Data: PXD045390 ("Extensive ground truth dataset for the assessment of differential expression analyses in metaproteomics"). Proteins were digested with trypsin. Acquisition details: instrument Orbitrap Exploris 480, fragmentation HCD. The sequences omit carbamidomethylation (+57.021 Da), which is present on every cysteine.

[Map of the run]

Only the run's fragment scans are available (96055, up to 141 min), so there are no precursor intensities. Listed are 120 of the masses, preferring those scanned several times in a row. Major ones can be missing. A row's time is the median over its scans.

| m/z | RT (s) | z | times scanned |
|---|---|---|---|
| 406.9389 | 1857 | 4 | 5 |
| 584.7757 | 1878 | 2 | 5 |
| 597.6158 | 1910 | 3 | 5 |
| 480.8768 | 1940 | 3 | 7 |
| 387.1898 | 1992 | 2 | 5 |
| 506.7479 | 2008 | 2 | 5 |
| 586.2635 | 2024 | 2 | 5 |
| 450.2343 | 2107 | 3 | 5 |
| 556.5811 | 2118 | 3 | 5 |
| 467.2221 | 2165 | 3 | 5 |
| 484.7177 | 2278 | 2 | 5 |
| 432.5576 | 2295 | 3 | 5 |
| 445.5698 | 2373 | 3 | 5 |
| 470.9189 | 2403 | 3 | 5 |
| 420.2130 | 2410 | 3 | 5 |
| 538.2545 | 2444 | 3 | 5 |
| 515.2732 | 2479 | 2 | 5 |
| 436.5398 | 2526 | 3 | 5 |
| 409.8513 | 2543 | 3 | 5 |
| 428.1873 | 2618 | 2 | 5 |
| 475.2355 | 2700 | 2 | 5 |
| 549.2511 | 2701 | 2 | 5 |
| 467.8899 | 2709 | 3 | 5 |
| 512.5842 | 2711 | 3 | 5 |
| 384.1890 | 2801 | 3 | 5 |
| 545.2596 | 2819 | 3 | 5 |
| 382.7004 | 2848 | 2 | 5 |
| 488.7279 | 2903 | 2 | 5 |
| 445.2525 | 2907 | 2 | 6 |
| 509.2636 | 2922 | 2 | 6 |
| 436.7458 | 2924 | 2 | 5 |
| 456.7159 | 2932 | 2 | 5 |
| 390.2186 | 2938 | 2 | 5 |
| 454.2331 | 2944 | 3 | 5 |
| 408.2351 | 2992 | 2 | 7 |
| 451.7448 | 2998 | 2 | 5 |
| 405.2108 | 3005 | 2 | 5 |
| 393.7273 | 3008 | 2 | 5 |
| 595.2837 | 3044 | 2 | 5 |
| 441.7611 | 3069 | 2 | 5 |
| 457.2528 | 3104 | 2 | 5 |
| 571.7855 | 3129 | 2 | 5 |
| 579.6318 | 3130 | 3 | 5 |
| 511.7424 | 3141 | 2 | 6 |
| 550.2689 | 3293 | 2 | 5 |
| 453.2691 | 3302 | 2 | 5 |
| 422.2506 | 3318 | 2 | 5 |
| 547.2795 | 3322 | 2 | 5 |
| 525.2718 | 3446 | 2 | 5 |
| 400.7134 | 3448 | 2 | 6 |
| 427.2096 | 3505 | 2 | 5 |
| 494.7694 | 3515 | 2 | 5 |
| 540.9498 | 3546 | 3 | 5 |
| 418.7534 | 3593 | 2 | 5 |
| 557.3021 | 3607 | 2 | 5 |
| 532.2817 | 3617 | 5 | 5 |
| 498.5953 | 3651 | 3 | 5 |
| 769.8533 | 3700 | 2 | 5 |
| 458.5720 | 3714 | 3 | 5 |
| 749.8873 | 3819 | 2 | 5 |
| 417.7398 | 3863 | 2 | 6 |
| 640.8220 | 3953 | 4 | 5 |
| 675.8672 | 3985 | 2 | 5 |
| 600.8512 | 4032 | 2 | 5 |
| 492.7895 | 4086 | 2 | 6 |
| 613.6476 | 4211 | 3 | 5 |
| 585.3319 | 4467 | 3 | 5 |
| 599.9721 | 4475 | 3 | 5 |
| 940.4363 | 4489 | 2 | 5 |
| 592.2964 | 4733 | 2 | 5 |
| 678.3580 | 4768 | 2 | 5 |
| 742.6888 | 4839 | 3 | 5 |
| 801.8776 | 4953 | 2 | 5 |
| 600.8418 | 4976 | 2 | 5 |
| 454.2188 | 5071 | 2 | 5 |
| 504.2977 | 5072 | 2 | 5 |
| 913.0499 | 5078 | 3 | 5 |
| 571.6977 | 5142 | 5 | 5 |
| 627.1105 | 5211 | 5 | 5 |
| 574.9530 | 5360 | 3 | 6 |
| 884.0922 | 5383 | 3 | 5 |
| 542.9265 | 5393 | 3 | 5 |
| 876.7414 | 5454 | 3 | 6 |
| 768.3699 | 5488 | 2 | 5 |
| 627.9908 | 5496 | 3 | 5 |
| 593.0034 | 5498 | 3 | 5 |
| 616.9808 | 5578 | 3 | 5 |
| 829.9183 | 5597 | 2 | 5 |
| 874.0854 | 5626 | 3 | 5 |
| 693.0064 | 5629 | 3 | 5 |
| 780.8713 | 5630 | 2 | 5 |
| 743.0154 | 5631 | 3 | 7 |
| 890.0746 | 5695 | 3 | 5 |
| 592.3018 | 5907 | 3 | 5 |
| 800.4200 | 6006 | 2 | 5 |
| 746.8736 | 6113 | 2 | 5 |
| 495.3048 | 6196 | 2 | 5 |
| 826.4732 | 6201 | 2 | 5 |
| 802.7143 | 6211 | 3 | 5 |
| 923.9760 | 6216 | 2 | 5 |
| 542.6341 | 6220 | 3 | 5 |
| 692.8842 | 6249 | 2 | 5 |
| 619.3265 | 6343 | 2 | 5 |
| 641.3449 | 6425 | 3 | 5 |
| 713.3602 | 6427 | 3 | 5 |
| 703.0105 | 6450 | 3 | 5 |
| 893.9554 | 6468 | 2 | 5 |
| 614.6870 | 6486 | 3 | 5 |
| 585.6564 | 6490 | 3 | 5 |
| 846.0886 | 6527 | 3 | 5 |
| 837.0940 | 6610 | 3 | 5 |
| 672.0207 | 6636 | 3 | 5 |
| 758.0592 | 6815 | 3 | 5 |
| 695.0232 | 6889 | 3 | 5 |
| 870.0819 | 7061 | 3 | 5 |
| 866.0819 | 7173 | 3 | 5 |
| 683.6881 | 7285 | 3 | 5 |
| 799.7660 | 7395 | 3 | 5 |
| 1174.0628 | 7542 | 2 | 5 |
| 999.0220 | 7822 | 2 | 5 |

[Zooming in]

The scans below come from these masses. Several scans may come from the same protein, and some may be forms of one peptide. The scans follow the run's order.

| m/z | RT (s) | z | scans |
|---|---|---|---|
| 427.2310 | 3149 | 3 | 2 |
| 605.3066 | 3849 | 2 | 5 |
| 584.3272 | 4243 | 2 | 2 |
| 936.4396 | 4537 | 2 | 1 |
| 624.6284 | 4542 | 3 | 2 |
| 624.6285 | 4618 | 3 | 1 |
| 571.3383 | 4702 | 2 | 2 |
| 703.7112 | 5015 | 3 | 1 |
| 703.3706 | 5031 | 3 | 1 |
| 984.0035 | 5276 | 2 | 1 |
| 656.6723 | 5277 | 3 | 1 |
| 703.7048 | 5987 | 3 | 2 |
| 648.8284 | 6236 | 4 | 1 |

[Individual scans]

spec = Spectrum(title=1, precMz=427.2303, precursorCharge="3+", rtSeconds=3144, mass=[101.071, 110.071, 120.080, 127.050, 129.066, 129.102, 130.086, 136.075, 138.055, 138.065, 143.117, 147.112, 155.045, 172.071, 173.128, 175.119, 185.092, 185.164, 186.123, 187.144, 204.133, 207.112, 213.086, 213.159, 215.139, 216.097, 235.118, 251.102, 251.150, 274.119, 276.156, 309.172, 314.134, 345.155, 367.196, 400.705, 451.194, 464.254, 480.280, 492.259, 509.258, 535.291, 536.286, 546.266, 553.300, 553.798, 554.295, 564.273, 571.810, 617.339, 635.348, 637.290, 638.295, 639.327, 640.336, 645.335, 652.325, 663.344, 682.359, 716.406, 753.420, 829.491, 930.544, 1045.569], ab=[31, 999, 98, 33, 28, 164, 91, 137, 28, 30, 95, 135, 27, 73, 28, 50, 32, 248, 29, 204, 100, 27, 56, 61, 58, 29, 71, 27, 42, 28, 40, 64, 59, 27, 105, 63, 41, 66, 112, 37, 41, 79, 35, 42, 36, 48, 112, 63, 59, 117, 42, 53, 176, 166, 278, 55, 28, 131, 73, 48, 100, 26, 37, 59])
Candidate: HPDTLVHLYGK
Certainty: 99%
Fragment ions:
mz,ion
110.071,imm. H
185.164,int(LV-CO)
187.144,int(TL-CO)
129.102,y1-H2O
136.075,imm. Y
147.112,y1
663.344,b6
617.339,y5
480.280,y4
367.196,y3
204.133,y2
130.086,y1-NH3
235.118,b2
309.172,y5++
564.273,b5
400.705,b7++
213.159,int(LV)
571.810,y10++
314.134,int(PDT)
1045.569,y9
215.139,int(TL)
213.086,int(PD)
645.335,b6-H2O
716.406,y6
546.266,b5-H2O
635.348,a6
251.150,int(HL)
451.194,b4
930.544,y8
185.092,int(PD-CO)
186.123,y2-H2O
829.491,y7

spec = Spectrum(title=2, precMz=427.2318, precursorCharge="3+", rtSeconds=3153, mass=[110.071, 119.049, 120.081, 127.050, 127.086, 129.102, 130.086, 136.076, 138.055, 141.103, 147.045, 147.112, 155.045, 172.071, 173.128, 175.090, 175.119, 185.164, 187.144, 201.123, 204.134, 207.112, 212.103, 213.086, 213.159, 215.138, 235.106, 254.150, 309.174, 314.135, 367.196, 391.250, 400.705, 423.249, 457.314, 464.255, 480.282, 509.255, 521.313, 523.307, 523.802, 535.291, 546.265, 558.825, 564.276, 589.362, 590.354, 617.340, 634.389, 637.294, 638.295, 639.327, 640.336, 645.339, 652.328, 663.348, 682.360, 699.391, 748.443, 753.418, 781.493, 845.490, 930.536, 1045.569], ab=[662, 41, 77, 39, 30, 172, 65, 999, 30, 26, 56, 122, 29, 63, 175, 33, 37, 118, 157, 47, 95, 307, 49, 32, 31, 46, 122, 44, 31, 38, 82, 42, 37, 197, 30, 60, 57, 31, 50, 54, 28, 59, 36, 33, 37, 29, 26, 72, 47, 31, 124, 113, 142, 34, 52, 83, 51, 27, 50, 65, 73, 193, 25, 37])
The same precursor as scan 1 and at about the same time. The peaks in common include scan 1's y1, y2, y3, y4, y5, y5++, y8 and y9.
Candidate: HPDTLVHLYGK
Certainty: 99%
Fragment ions:
mz,ion
136.076,imm. Y
110.071,imm. H
129.102,y1-H2O
187.144,int(TL-CO)
147.112,y1
185.164,int(LV-CO)
204.134,y2
663.348,b6
367.196,y3
617.340,y5
130.086,y1-NH3
480.282,y4
215.138,int(TL)
314.135,int(PDT)
400.705,b7++
564.276,b5
1045.569,y9
546.265,b5-H2O
645.339,b6-H2O
213.086,int(PD)
309.174,y5++
213.159,int(LV)
930.536,y8

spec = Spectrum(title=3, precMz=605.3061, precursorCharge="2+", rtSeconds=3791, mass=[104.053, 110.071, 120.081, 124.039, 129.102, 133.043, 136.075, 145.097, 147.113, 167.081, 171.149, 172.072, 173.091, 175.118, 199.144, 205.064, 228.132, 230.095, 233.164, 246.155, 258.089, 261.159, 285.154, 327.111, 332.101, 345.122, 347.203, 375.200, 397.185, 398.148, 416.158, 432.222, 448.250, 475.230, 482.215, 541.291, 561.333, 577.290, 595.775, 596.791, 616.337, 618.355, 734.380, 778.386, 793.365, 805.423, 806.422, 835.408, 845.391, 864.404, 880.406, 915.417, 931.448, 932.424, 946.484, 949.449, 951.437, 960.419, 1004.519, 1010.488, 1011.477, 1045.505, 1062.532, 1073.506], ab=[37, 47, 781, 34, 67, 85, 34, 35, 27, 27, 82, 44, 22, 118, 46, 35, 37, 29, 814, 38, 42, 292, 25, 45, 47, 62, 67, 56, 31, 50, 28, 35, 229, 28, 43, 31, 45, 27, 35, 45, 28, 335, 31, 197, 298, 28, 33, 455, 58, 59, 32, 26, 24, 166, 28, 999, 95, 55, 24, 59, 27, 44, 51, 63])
Candidate: FLNGCGITTAR
Certainty: 99%
Fragment ions:
mz,ion
949.449,y9
233.164,a2
120.081,imm. F
835.408,y8
618.355,y6
261.159,b2
448.250,y4
778.386,y7
932.424,y9-NH3
175.118,y1
133.043,imm. C(cam)
347.203,y3
845.391,b8-H2O
375.200,b3
1062.532,y10
332.101,int(NGC)
596.791,precursor-NH3++
561.333,y5
1045.505,y10-NH3
172.072,int(NG)
246.155,y2
228.132,int(LN)
145.097,int(TA-CO)
432.222,b4
475.230,y9++
285.154,int(LNG)
931.448,y9-H2O
173.091,int(TA)
Another precursor seems to contribute: CPSAPVDFCR [z=2] - b2 258.089, b3 345.122, b4 416.158, y3 482.215, y6 793.365, y7 864.404, y8 951.437

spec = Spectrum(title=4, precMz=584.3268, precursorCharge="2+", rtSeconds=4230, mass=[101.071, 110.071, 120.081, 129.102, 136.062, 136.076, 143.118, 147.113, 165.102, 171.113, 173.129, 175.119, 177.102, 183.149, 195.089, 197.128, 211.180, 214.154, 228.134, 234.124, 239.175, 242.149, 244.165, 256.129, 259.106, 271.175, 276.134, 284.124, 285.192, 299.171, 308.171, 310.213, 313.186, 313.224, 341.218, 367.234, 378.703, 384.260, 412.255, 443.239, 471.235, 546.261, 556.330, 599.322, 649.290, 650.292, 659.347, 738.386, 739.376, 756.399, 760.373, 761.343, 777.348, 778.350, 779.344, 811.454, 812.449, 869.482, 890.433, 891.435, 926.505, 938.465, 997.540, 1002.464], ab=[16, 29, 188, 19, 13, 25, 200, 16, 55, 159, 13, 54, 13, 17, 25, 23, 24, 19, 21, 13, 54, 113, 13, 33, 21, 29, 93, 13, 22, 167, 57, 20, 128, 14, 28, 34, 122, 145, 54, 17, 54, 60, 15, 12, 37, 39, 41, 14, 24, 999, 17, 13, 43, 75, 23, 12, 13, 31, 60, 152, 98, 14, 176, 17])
Candidate: AVAGLPLGNAER
Certainty: 99%
Fragment ions:
mz,ion
756.399,y7
143.118,a2
997.540,y10
299.171,b4
171.113,b2
384.260,a5
378.703,y7++
242.149,b3
926.505,y9
546.261,y5
412.255,b5
471.235,y4-H2O
175.119,y1
659.347,y6
869.482,y8
271.175,a4
341.218,int(VAGL)
739.376,y7-NH3
228.134,int(VAG)
214.154,a3
738.386,y7-H2O

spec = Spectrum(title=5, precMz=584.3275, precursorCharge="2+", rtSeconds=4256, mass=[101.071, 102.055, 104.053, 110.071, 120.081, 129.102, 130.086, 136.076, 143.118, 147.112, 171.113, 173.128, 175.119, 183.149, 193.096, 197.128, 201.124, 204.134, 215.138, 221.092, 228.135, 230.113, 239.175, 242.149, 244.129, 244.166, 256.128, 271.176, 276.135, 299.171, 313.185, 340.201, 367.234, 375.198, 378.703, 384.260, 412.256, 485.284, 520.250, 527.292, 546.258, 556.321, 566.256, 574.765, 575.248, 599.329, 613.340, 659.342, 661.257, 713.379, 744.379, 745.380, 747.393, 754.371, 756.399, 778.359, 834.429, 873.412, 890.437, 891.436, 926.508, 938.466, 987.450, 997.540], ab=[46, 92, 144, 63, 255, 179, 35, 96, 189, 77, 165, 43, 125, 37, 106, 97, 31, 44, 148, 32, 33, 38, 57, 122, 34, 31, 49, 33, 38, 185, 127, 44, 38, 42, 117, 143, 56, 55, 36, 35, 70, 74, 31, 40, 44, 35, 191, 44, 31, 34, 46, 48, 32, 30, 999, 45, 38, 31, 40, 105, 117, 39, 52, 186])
Same precursor as scan 4 and at about the same time. The peaks in common include that scan's b5, y1, y5, y6, y7, y7++, y9 and y10.
Candidate: AVAGLPLGNAER
Certainty: 99%
Fragment ions:
mz,ion
756.399,y7
143.118,a2
997.540,y10
299.171,b4
171.113,b2
384.260,a5
175.119,y1
242.149,b3
378.703,y7++
926.508,y9
102.055,imm. E
546.258,y5
412.256,b5
659.342,y6
375.198,y3
228.135,int(VAG)
271.176,a4

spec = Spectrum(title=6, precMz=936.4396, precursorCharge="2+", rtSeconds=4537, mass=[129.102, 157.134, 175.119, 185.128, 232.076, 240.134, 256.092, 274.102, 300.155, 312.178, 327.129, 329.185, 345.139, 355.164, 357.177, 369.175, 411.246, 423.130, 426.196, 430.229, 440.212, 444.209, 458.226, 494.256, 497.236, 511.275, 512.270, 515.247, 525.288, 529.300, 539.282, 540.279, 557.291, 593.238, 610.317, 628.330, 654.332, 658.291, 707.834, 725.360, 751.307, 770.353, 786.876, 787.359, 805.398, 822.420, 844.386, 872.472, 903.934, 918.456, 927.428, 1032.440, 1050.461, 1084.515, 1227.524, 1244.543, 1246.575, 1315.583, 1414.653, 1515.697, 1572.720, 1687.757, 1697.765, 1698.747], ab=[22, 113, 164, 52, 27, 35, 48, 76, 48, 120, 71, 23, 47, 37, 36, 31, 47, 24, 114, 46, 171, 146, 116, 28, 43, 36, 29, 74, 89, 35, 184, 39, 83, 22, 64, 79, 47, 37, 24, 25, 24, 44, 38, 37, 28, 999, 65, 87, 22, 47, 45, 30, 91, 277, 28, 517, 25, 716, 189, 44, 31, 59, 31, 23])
Candidate: AIDGTVACFDPAENVHR
Certainty: 99%
Fragment ions:
mz,ion
822.420,y7
1315.583,y11
1244.543,y10
1084.515,y9
1414.653,y12
539.282,b6-H2O
440.212,b5-H2O
175.119,y1
312.178,y2
458.226,b5
157.134,a2
1050.461,b10
525.288,y4
557.291,b6
628.330,b7
274.102,int(DGT)
844.386,y15++
610.317,b7-H2O
1687.757,y15
185.128,b2
256.092,int(DGT-H2O)
300.155,b3
411.246,y3
654.332,y5
430.229,a5
927.428,precursor-H2O++
1515.697,y13
770.353,b8-H2O
786.876,y14++
658.291,y11++
357.177,b4
529.300,a6
1572.720,y14
1697.765,b16
1032.440,b10-H2O
1227.524,y10-NH3
805.398,y7-NH3
232.076,int(AC)
725.360,y6
423.130,int(CFD)
707.834,y12++
329.185,a4

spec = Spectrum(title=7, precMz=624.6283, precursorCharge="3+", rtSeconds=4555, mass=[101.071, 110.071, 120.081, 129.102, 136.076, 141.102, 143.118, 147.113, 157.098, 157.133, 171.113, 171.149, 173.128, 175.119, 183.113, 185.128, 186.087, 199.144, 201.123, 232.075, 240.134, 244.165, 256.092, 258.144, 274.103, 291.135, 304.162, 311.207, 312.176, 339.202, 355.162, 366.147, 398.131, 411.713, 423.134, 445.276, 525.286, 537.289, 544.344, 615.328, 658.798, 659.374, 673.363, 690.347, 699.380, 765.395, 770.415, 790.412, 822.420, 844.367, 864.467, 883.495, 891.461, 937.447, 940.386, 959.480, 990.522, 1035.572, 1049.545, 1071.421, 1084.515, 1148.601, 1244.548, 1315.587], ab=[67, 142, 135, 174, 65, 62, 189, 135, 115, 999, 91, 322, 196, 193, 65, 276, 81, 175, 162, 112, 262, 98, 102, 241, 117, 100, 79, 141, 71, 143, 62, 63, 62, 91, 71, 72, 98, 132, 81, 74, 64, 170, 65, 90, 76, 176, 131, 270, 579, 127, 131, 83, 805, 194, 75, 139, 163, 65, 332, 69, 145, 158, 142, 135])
The same neutral mass as scan 6, in a different charge state and at about the same time. The peaks in common include that scan's y1, y2, y4, y7, y9, y10, y11 and y15++.
Candidate: AIDGTVACFDPAENVHR
Certainty: 99%
Fragment ions:
mz,ion
157.133,a2
822.420,y7
185.128,b2
937.447,y8
175.119,y1
1084.515,y9
110.071,imm. H
1244.548,y10
1315.587,y11
120.081,imm. F
844.367,y15++
274.103,int(DGT)
256.092,int(DGT-H2O)
525.286,y4
411.713,y7++
423.134,int(CFD)
312.176,y2
Another precursor seems to contribute: VGTVTMDVAGAVK [z=2] - y1 147.113, b2 157.098, b3 258.144, y5 445.276, y6 544.344, y7 659.374, y8 790.412, y9 891.461, y10 990.522, y12 1148.601

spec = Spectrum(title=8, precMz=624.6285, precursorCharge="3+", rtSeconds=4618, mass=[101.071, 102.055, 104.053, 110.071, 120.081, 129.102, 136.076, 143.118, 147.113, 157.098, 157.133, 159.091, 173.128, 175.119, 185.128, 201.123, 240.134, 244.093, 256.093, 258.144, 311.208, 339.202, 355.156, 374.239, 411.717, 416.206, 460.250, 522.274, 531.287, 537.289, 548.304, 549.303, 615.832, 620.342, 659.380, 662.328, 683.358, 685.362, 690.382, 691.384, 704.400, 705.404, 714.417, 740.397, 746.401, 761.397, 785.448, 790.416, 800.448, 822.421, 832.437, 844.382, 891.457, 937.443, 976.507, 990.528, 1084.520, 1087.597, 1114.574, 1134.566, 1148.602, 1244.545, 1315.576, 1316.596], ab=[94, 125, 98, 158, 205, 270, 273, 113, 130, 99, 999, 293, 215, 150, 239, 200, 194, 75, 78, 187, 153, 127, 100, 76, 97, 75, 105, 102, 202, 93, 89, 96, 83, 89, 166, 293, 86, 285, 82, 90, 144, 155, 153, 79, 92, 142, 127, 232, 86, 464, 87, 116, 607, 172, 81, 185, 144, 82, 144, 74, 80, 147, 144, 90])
Same precursor as scan 7. Shared peaks include scan 7's y1, y7, y7++, y8, y9, y10, y11 and y15++.
Candidate: AIDGTVACFDPAENVHR
Certainty: 90%
Fragment ions:
mz,ion
157.133,a2
822.421,y7
185.128,b2
120.081,imm. F
240.134,int(GTV-H2O)
258.144,int(GTV)
937.443,y8
110.071,imm. H
175.119,y1
1244.545,y10
1084.520,y9
1315.576,y11
102.055,imm. E
844.382,y15++
411.717,y7++

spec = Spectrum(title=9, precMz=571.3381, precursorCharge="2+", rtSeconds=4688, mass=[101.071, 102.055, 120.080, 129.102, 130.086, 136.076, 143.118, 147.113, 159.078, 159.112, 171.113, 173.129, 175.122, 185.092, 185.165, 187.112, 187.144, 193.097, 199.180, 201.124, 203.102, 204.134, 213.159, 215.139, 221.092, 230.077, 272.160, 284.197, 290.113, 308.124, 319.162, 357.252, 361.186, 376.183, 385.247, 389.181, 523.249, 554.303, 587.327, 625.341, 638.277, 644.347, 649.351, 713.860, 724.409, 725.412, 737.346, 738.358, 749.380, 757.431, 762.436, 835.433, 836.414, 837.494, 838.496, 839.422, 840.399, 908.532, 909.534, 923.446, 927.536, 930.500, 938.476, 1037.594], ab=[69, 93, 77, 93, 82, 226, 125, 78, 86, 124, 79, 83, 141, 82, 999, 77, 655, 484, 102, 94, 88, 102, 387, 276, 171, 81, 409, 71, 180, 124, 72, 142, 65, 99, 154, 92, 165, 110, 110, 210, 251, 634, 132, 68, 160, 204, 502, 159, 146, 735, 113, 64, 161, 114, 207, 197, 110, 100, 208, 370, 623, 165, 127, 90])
Candidate: TIGIIGGGQLGR
Certainty: 99%
Fragment ions:
mz,ion
757.431,y8
187.144,a2
644.347,y7
927.536,y10
272.160,b3
215.139,b2
385.247,b4
357.252,a4
175.122,y1
587.327,y6
101.071,imm. Q
Another precursor seems to contribute: LVASGDEQALVAHLER [z=3] - b2 213.159, b3 284.197, y4 554.303, y5 625.341, y6 724.409, y7 837.494, y8 908.532

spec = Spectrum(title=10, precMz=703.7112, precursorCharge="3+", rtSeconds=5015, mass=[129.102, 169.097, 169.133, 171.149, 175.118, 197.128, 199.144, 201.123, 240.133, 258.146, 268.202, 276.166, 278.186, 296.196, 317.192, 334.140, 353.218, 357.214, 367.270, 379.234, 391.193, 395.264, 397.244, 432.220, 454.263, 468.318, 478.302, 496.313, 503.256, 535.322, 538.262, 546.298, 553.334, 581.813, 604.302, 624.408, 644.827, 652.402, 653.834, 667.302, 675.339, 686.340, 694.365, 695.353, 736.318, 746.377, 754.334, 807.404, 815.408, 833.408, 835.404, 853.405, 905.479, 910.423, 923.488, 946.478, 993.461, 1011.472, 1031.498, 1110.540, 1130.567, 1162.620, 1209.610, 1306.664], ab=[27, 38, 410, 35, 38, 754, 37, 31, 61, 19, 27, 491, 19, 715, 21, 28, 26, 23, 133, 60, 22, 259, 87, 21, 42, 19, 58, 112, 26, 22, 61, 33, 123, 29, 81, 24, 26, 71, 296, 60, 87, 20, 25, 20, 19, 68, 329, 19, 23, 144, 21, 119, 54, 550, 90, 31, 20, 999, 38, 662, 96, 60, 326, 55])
Candidate: NGILHTSTVPAAISAATADAAR picked at isotope +1
Certainty: 90%
Fragment ions:
mz,ion
833.408,y9
923.488,b9
675.339,y7
604.302,y6
746.377,y8
1162.620,b12
905.479,b9-H2O
175.118,y1
546.298,b11++
581.813,b12++
503.256,y5
317.192,y3
432.220,y4
807.404,b8-NH3

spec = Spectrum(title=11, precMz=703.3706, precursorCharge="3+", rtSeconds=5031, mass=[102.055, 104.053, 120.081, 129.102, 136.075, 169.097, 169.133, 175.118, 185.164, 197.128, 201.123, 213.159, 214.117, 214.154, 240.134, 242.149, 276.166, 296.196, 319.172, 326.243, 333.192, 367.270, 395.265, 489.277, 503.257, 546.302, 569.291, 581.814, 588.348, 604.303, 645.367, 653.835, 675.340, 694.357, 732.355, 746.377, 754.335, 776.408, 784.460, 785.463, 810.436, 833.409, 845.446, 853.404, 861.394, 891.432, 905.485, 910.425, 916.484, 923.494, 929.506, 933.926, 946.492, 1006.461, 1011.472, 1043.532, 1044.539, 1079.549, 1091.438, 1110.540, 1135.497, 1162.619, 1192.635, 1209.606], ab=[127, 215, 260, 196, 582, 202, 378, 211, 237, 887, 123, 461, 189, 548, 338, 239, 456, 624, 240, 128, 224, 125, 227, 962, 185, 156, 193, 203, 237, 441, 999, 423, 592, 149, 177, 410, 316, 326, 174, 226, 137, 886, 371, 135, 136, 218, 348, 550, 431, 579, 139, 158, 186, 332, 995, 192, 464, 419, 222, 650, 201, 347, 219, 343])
Candidate: NGILHTSTVPAAISAATADAAR
Certainty: 90%
Fragment ions:
mz,ion
833.409,y9
675.340,y7
923.494,b9
604.303,y6
746.377,y8
905.485,b9-H2O
1162.619,b12
240.134,int(PAA)
175.118,y1
581.814,b12++
946.492,y10
503.257,y5
Another precursor seems to contribute: QLPKDDIYEDDMGVGLGSR [z=3] - b2 242.149, y3 319.172, y5 489.277, y6 588.348, y7 645.367, y8 776.408, b7 810.436, y9 891.432, y10 1006.461, y11 1135.497

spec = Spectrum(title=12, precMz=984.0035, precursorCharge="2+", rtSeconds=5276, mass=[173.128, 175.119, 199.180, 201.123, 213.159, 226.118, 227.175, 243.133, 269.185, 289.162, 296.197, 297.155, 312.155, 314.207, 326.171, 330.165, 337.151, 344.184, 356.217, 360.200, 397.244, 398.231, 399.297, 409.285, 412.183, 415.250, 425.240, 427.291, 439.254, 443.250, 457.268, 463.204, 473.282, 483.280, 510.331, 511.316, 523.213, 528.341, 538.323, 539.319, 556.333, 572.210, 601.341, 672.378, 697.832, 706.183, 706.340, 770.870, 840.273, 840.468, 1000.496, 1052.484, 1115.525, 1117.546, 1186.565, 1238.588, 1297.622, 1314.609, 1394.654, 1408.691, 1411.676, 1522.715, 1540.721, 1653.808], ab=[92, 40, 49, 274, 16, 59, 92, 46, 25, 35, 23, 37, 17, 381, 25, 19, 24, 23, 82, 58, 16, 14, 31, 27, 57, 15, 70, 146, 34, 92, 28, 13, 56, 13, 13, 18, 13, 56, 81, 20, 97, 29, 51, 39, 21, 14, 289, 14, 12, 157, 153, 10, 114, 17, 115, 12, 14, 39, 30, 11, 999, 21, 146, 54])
Candidate: TVILEPQADCPAAQLANR
Certainty: 99%
Fragment ions:
mz,ion
1411.676,y13
314.207,b3
706.340,y13++
201.123,b2
840.468,y8
1000.496,y9
1540.721,y14
427.291,b4
1186.565,y11
1115.525,y10
556.333,b5
227.175,int(IL)
173.128,a2
356.217,int(ILE)
538.323,b5-H2O
226.118,int(PQ)
360.200,y3
412.183,int(PQAD)
473.282,y4
528.341,a5
1653.808,y15
601.341,y5
199.180,int(IL-CO)
243.133,int(LE)
175.119,y1
1314.609,y12
672.378,y6
297.155,int(PQA)
289.162,y2
399.297,a4
1394.654,y13-NH3
572.210,int(PQADC)
296.197,b3-H2O
697.832,y13-NH3++
1522.715,y14-H2O
213.159,int(VI)

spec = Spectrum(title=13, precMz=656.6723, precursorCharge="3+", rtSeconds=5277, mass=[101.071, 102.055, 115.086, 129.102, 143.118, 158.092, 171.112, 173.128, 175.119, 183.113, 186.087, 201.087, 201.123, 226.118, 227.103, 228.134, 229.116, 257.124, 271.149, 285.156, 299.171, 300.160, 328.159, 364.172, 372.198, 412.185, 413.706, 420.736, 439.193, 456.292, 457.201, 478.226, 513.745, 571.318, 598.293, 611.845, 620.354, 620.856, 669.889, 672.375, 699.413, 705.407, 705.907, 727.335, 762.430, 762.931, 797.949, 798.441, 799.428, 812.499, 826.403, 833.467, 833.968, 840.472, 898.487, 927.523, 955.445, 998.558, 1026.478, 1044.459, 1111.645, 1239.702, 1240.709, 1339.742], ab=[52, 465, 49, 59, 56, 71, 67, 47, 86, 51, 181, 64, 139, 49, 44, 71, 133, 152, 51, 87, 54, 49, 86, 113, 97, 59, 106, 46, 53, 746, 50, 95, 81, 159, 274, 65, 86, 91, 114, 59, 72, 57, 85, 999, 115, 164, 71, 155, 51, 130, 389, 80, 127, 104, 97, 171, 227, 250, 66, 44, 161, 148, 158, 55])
Candidate: TVILEPQADCPAAQLANR picked at isotope +1
Certainty: 55%
Fragment ions:
mz,ion
102.055,imm. E
201.123,b2
840.472,y8
175.119,y1
158.092,y1-NH3
672.375,y6
101.071,imm. Q
183.113,b2-H2O
271.149,y2-H2O
173.128,a2
420.736,y8++

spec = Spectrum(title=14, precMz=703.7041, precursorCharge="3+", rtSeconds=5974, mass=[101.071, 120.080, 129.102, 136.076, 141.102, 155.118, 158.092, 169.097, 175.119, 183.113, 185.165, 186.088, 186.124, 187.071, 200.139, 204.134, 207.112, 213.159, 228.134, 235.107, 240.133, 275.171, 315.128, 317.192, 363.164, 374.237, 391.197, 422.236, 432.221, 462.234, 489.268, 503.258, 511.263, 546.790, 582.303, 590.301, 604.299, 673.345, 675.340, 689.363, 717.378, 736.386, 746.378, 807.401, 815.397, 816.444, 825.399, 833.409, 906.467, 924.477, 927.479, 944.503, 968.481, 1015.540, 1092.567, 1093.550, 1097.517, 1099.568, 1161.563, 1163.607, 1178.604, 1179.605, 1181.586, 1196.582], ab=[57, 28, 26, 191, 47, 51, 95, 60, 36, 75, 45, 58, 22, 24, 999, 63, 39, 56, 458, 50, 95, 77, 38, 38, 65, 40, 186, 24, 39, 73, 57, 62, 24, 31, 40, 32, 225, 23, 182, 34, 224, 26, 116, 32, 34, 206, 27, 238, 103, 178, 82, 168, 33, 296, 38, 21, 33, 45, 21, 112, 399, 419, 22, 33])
Against scan 11, this peptide measures about 1.00 Da heavier. Shared peaks include that scan's y1, y5, y6, y7, y8 and y9. Moved by the same mass, divided by the ion's charge: scan 11's b9 to 924.477, b12 to 1163.607, b12++ to 582.303.
Candidate: N(+0.98)GILHTSTVPAAISAATADAAR
Certainty: 95%
Fragment ions:
mz,ion
833.409,y9
604.299,y6
675.340,y7
924.477,b9
746.378,y8
1163.607,b12
906.467,b9-H2O
240.133,int(PAA)
158.092,y1-NH3
503.258,y5
582.303,b12++
432.221,y4
317.192,y3
1092.567,b11
175.119,y1
815.397,y9-H2O
807.401,b8-H2O
546.790,b11++
825.399,b8
511.263,b10++

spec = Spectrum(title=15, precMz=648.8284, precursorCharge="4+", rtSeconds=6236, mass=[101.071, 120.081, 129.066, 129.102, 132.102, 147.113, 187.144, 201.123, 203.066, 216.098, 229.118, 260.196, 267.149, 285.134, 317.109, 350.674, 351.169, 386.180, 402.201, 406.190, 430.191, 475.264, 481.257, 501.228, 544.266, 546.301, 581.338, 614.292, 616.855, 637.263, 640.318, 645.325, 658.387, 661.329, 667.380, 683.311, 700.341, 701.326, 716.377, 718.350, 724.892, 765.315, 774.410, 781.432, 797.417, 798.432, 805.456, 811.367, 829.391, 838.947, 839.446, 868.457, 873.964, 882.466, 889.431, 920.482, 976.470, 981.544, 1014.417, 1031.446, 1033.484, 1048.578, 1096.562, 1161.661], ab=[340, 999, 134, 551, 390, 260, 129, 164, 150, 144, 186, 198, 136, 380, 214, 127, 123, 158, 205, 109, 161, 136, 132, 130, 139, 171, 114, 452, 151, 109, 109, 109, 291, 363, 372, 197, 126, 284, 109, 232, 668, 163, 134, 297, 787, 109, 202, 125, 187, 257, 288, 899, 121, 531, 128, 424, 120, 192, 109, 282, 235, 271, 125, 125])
Candidate: FHTIDSQSDLDTALKDFGGQGVLK
Certainty: 99%
Fragment ions:
mz,ion
120.081,imm. F
724.892,y14++
129.102,y1-H2O
882.466,y17++
614.292,b5
920.482,y9
285.134,b2
667.380,y13++
101.071,imm. Q
781.432,y15++
658.387,y7
839.446,y16++ 13C
701.326,b6
1031.446,b9
1048.578,y10
147.113,y1
838.947,y16++
805.456,y8
260.196,y2
683.311,b6-H2O
829.391,b7
229.118,int(ID)
201.123,int(ID-CO)
386.180,b3
616.855,y12++
203.066,int(DS)
216.098,int(SQ)
481.257,b4-H2O
1161.661,y11
811.367,b7-H2O
351.169,b6++
581.338,y11++
406.190,b7-H2O++
716.377,y14-NH3++
1014.417,b9-NH3
Another precursor seems to contribute: GGSDLAFGEFGLK [z=2] - b4 317.109, b5 430.191, b6 501.228, y7 797.417, y8 868.457, y9 981.544, y10 1096.562

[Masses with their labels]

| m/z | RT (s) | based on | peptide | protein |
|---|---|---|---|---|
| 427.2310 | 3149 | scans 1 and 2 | HPDTLVHLYGK | purK |
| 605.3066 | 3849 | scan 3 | FLNGCGITTAR | purK |
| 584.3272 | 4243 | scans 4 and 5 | AVAGLPLGNAER | purK |
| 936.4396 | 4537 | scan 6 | AIDGTVACFDPAENVHR | purK |
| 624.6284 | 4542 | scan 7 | AIDGTVACFDPAENVHR | purK |
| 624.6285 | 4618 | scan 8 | AIDGTVACFDPAENVHR | purK |
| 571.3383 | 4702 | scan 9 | TIGIIGGGQLGR | purK |
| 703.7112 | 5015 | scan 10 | NGILHTSTVPAAISAATADAAR picked at isotope +1 | purK |
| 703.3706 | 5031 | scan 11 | NGILHTSTVPAAISAATADAAR | purK |
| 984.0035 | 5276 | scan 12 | TVILEPQADCPAAQLANR | purK |
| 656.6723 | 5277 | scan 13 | TVILEPQADCPAAQLANR picked at isotope +1 (uncertain) | purK, if the peptide is right |
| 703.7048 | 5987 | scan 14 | N(+0.98)GILHTSTVPAAISAATADAAR | purK |
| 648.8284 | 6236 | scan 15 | FHTIDSQSDLDTALKDFGGQGVLK | purK |

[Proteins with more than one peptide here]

- Scans 1, 2, 3, 4, 5, 6, 7, 8, 9, 10, 11, 12, 14 and 15: 8 peptides of N5-carboxyaminoimidazole ribonucleotide synthase (purK, Q1MBZ7, Rhizobium johnstonii). These scans cover residues 5-16, 29-46, 108-142, 194-232, 291-302 and 325-335 of its 358 residues. Scan 13 may belong here too.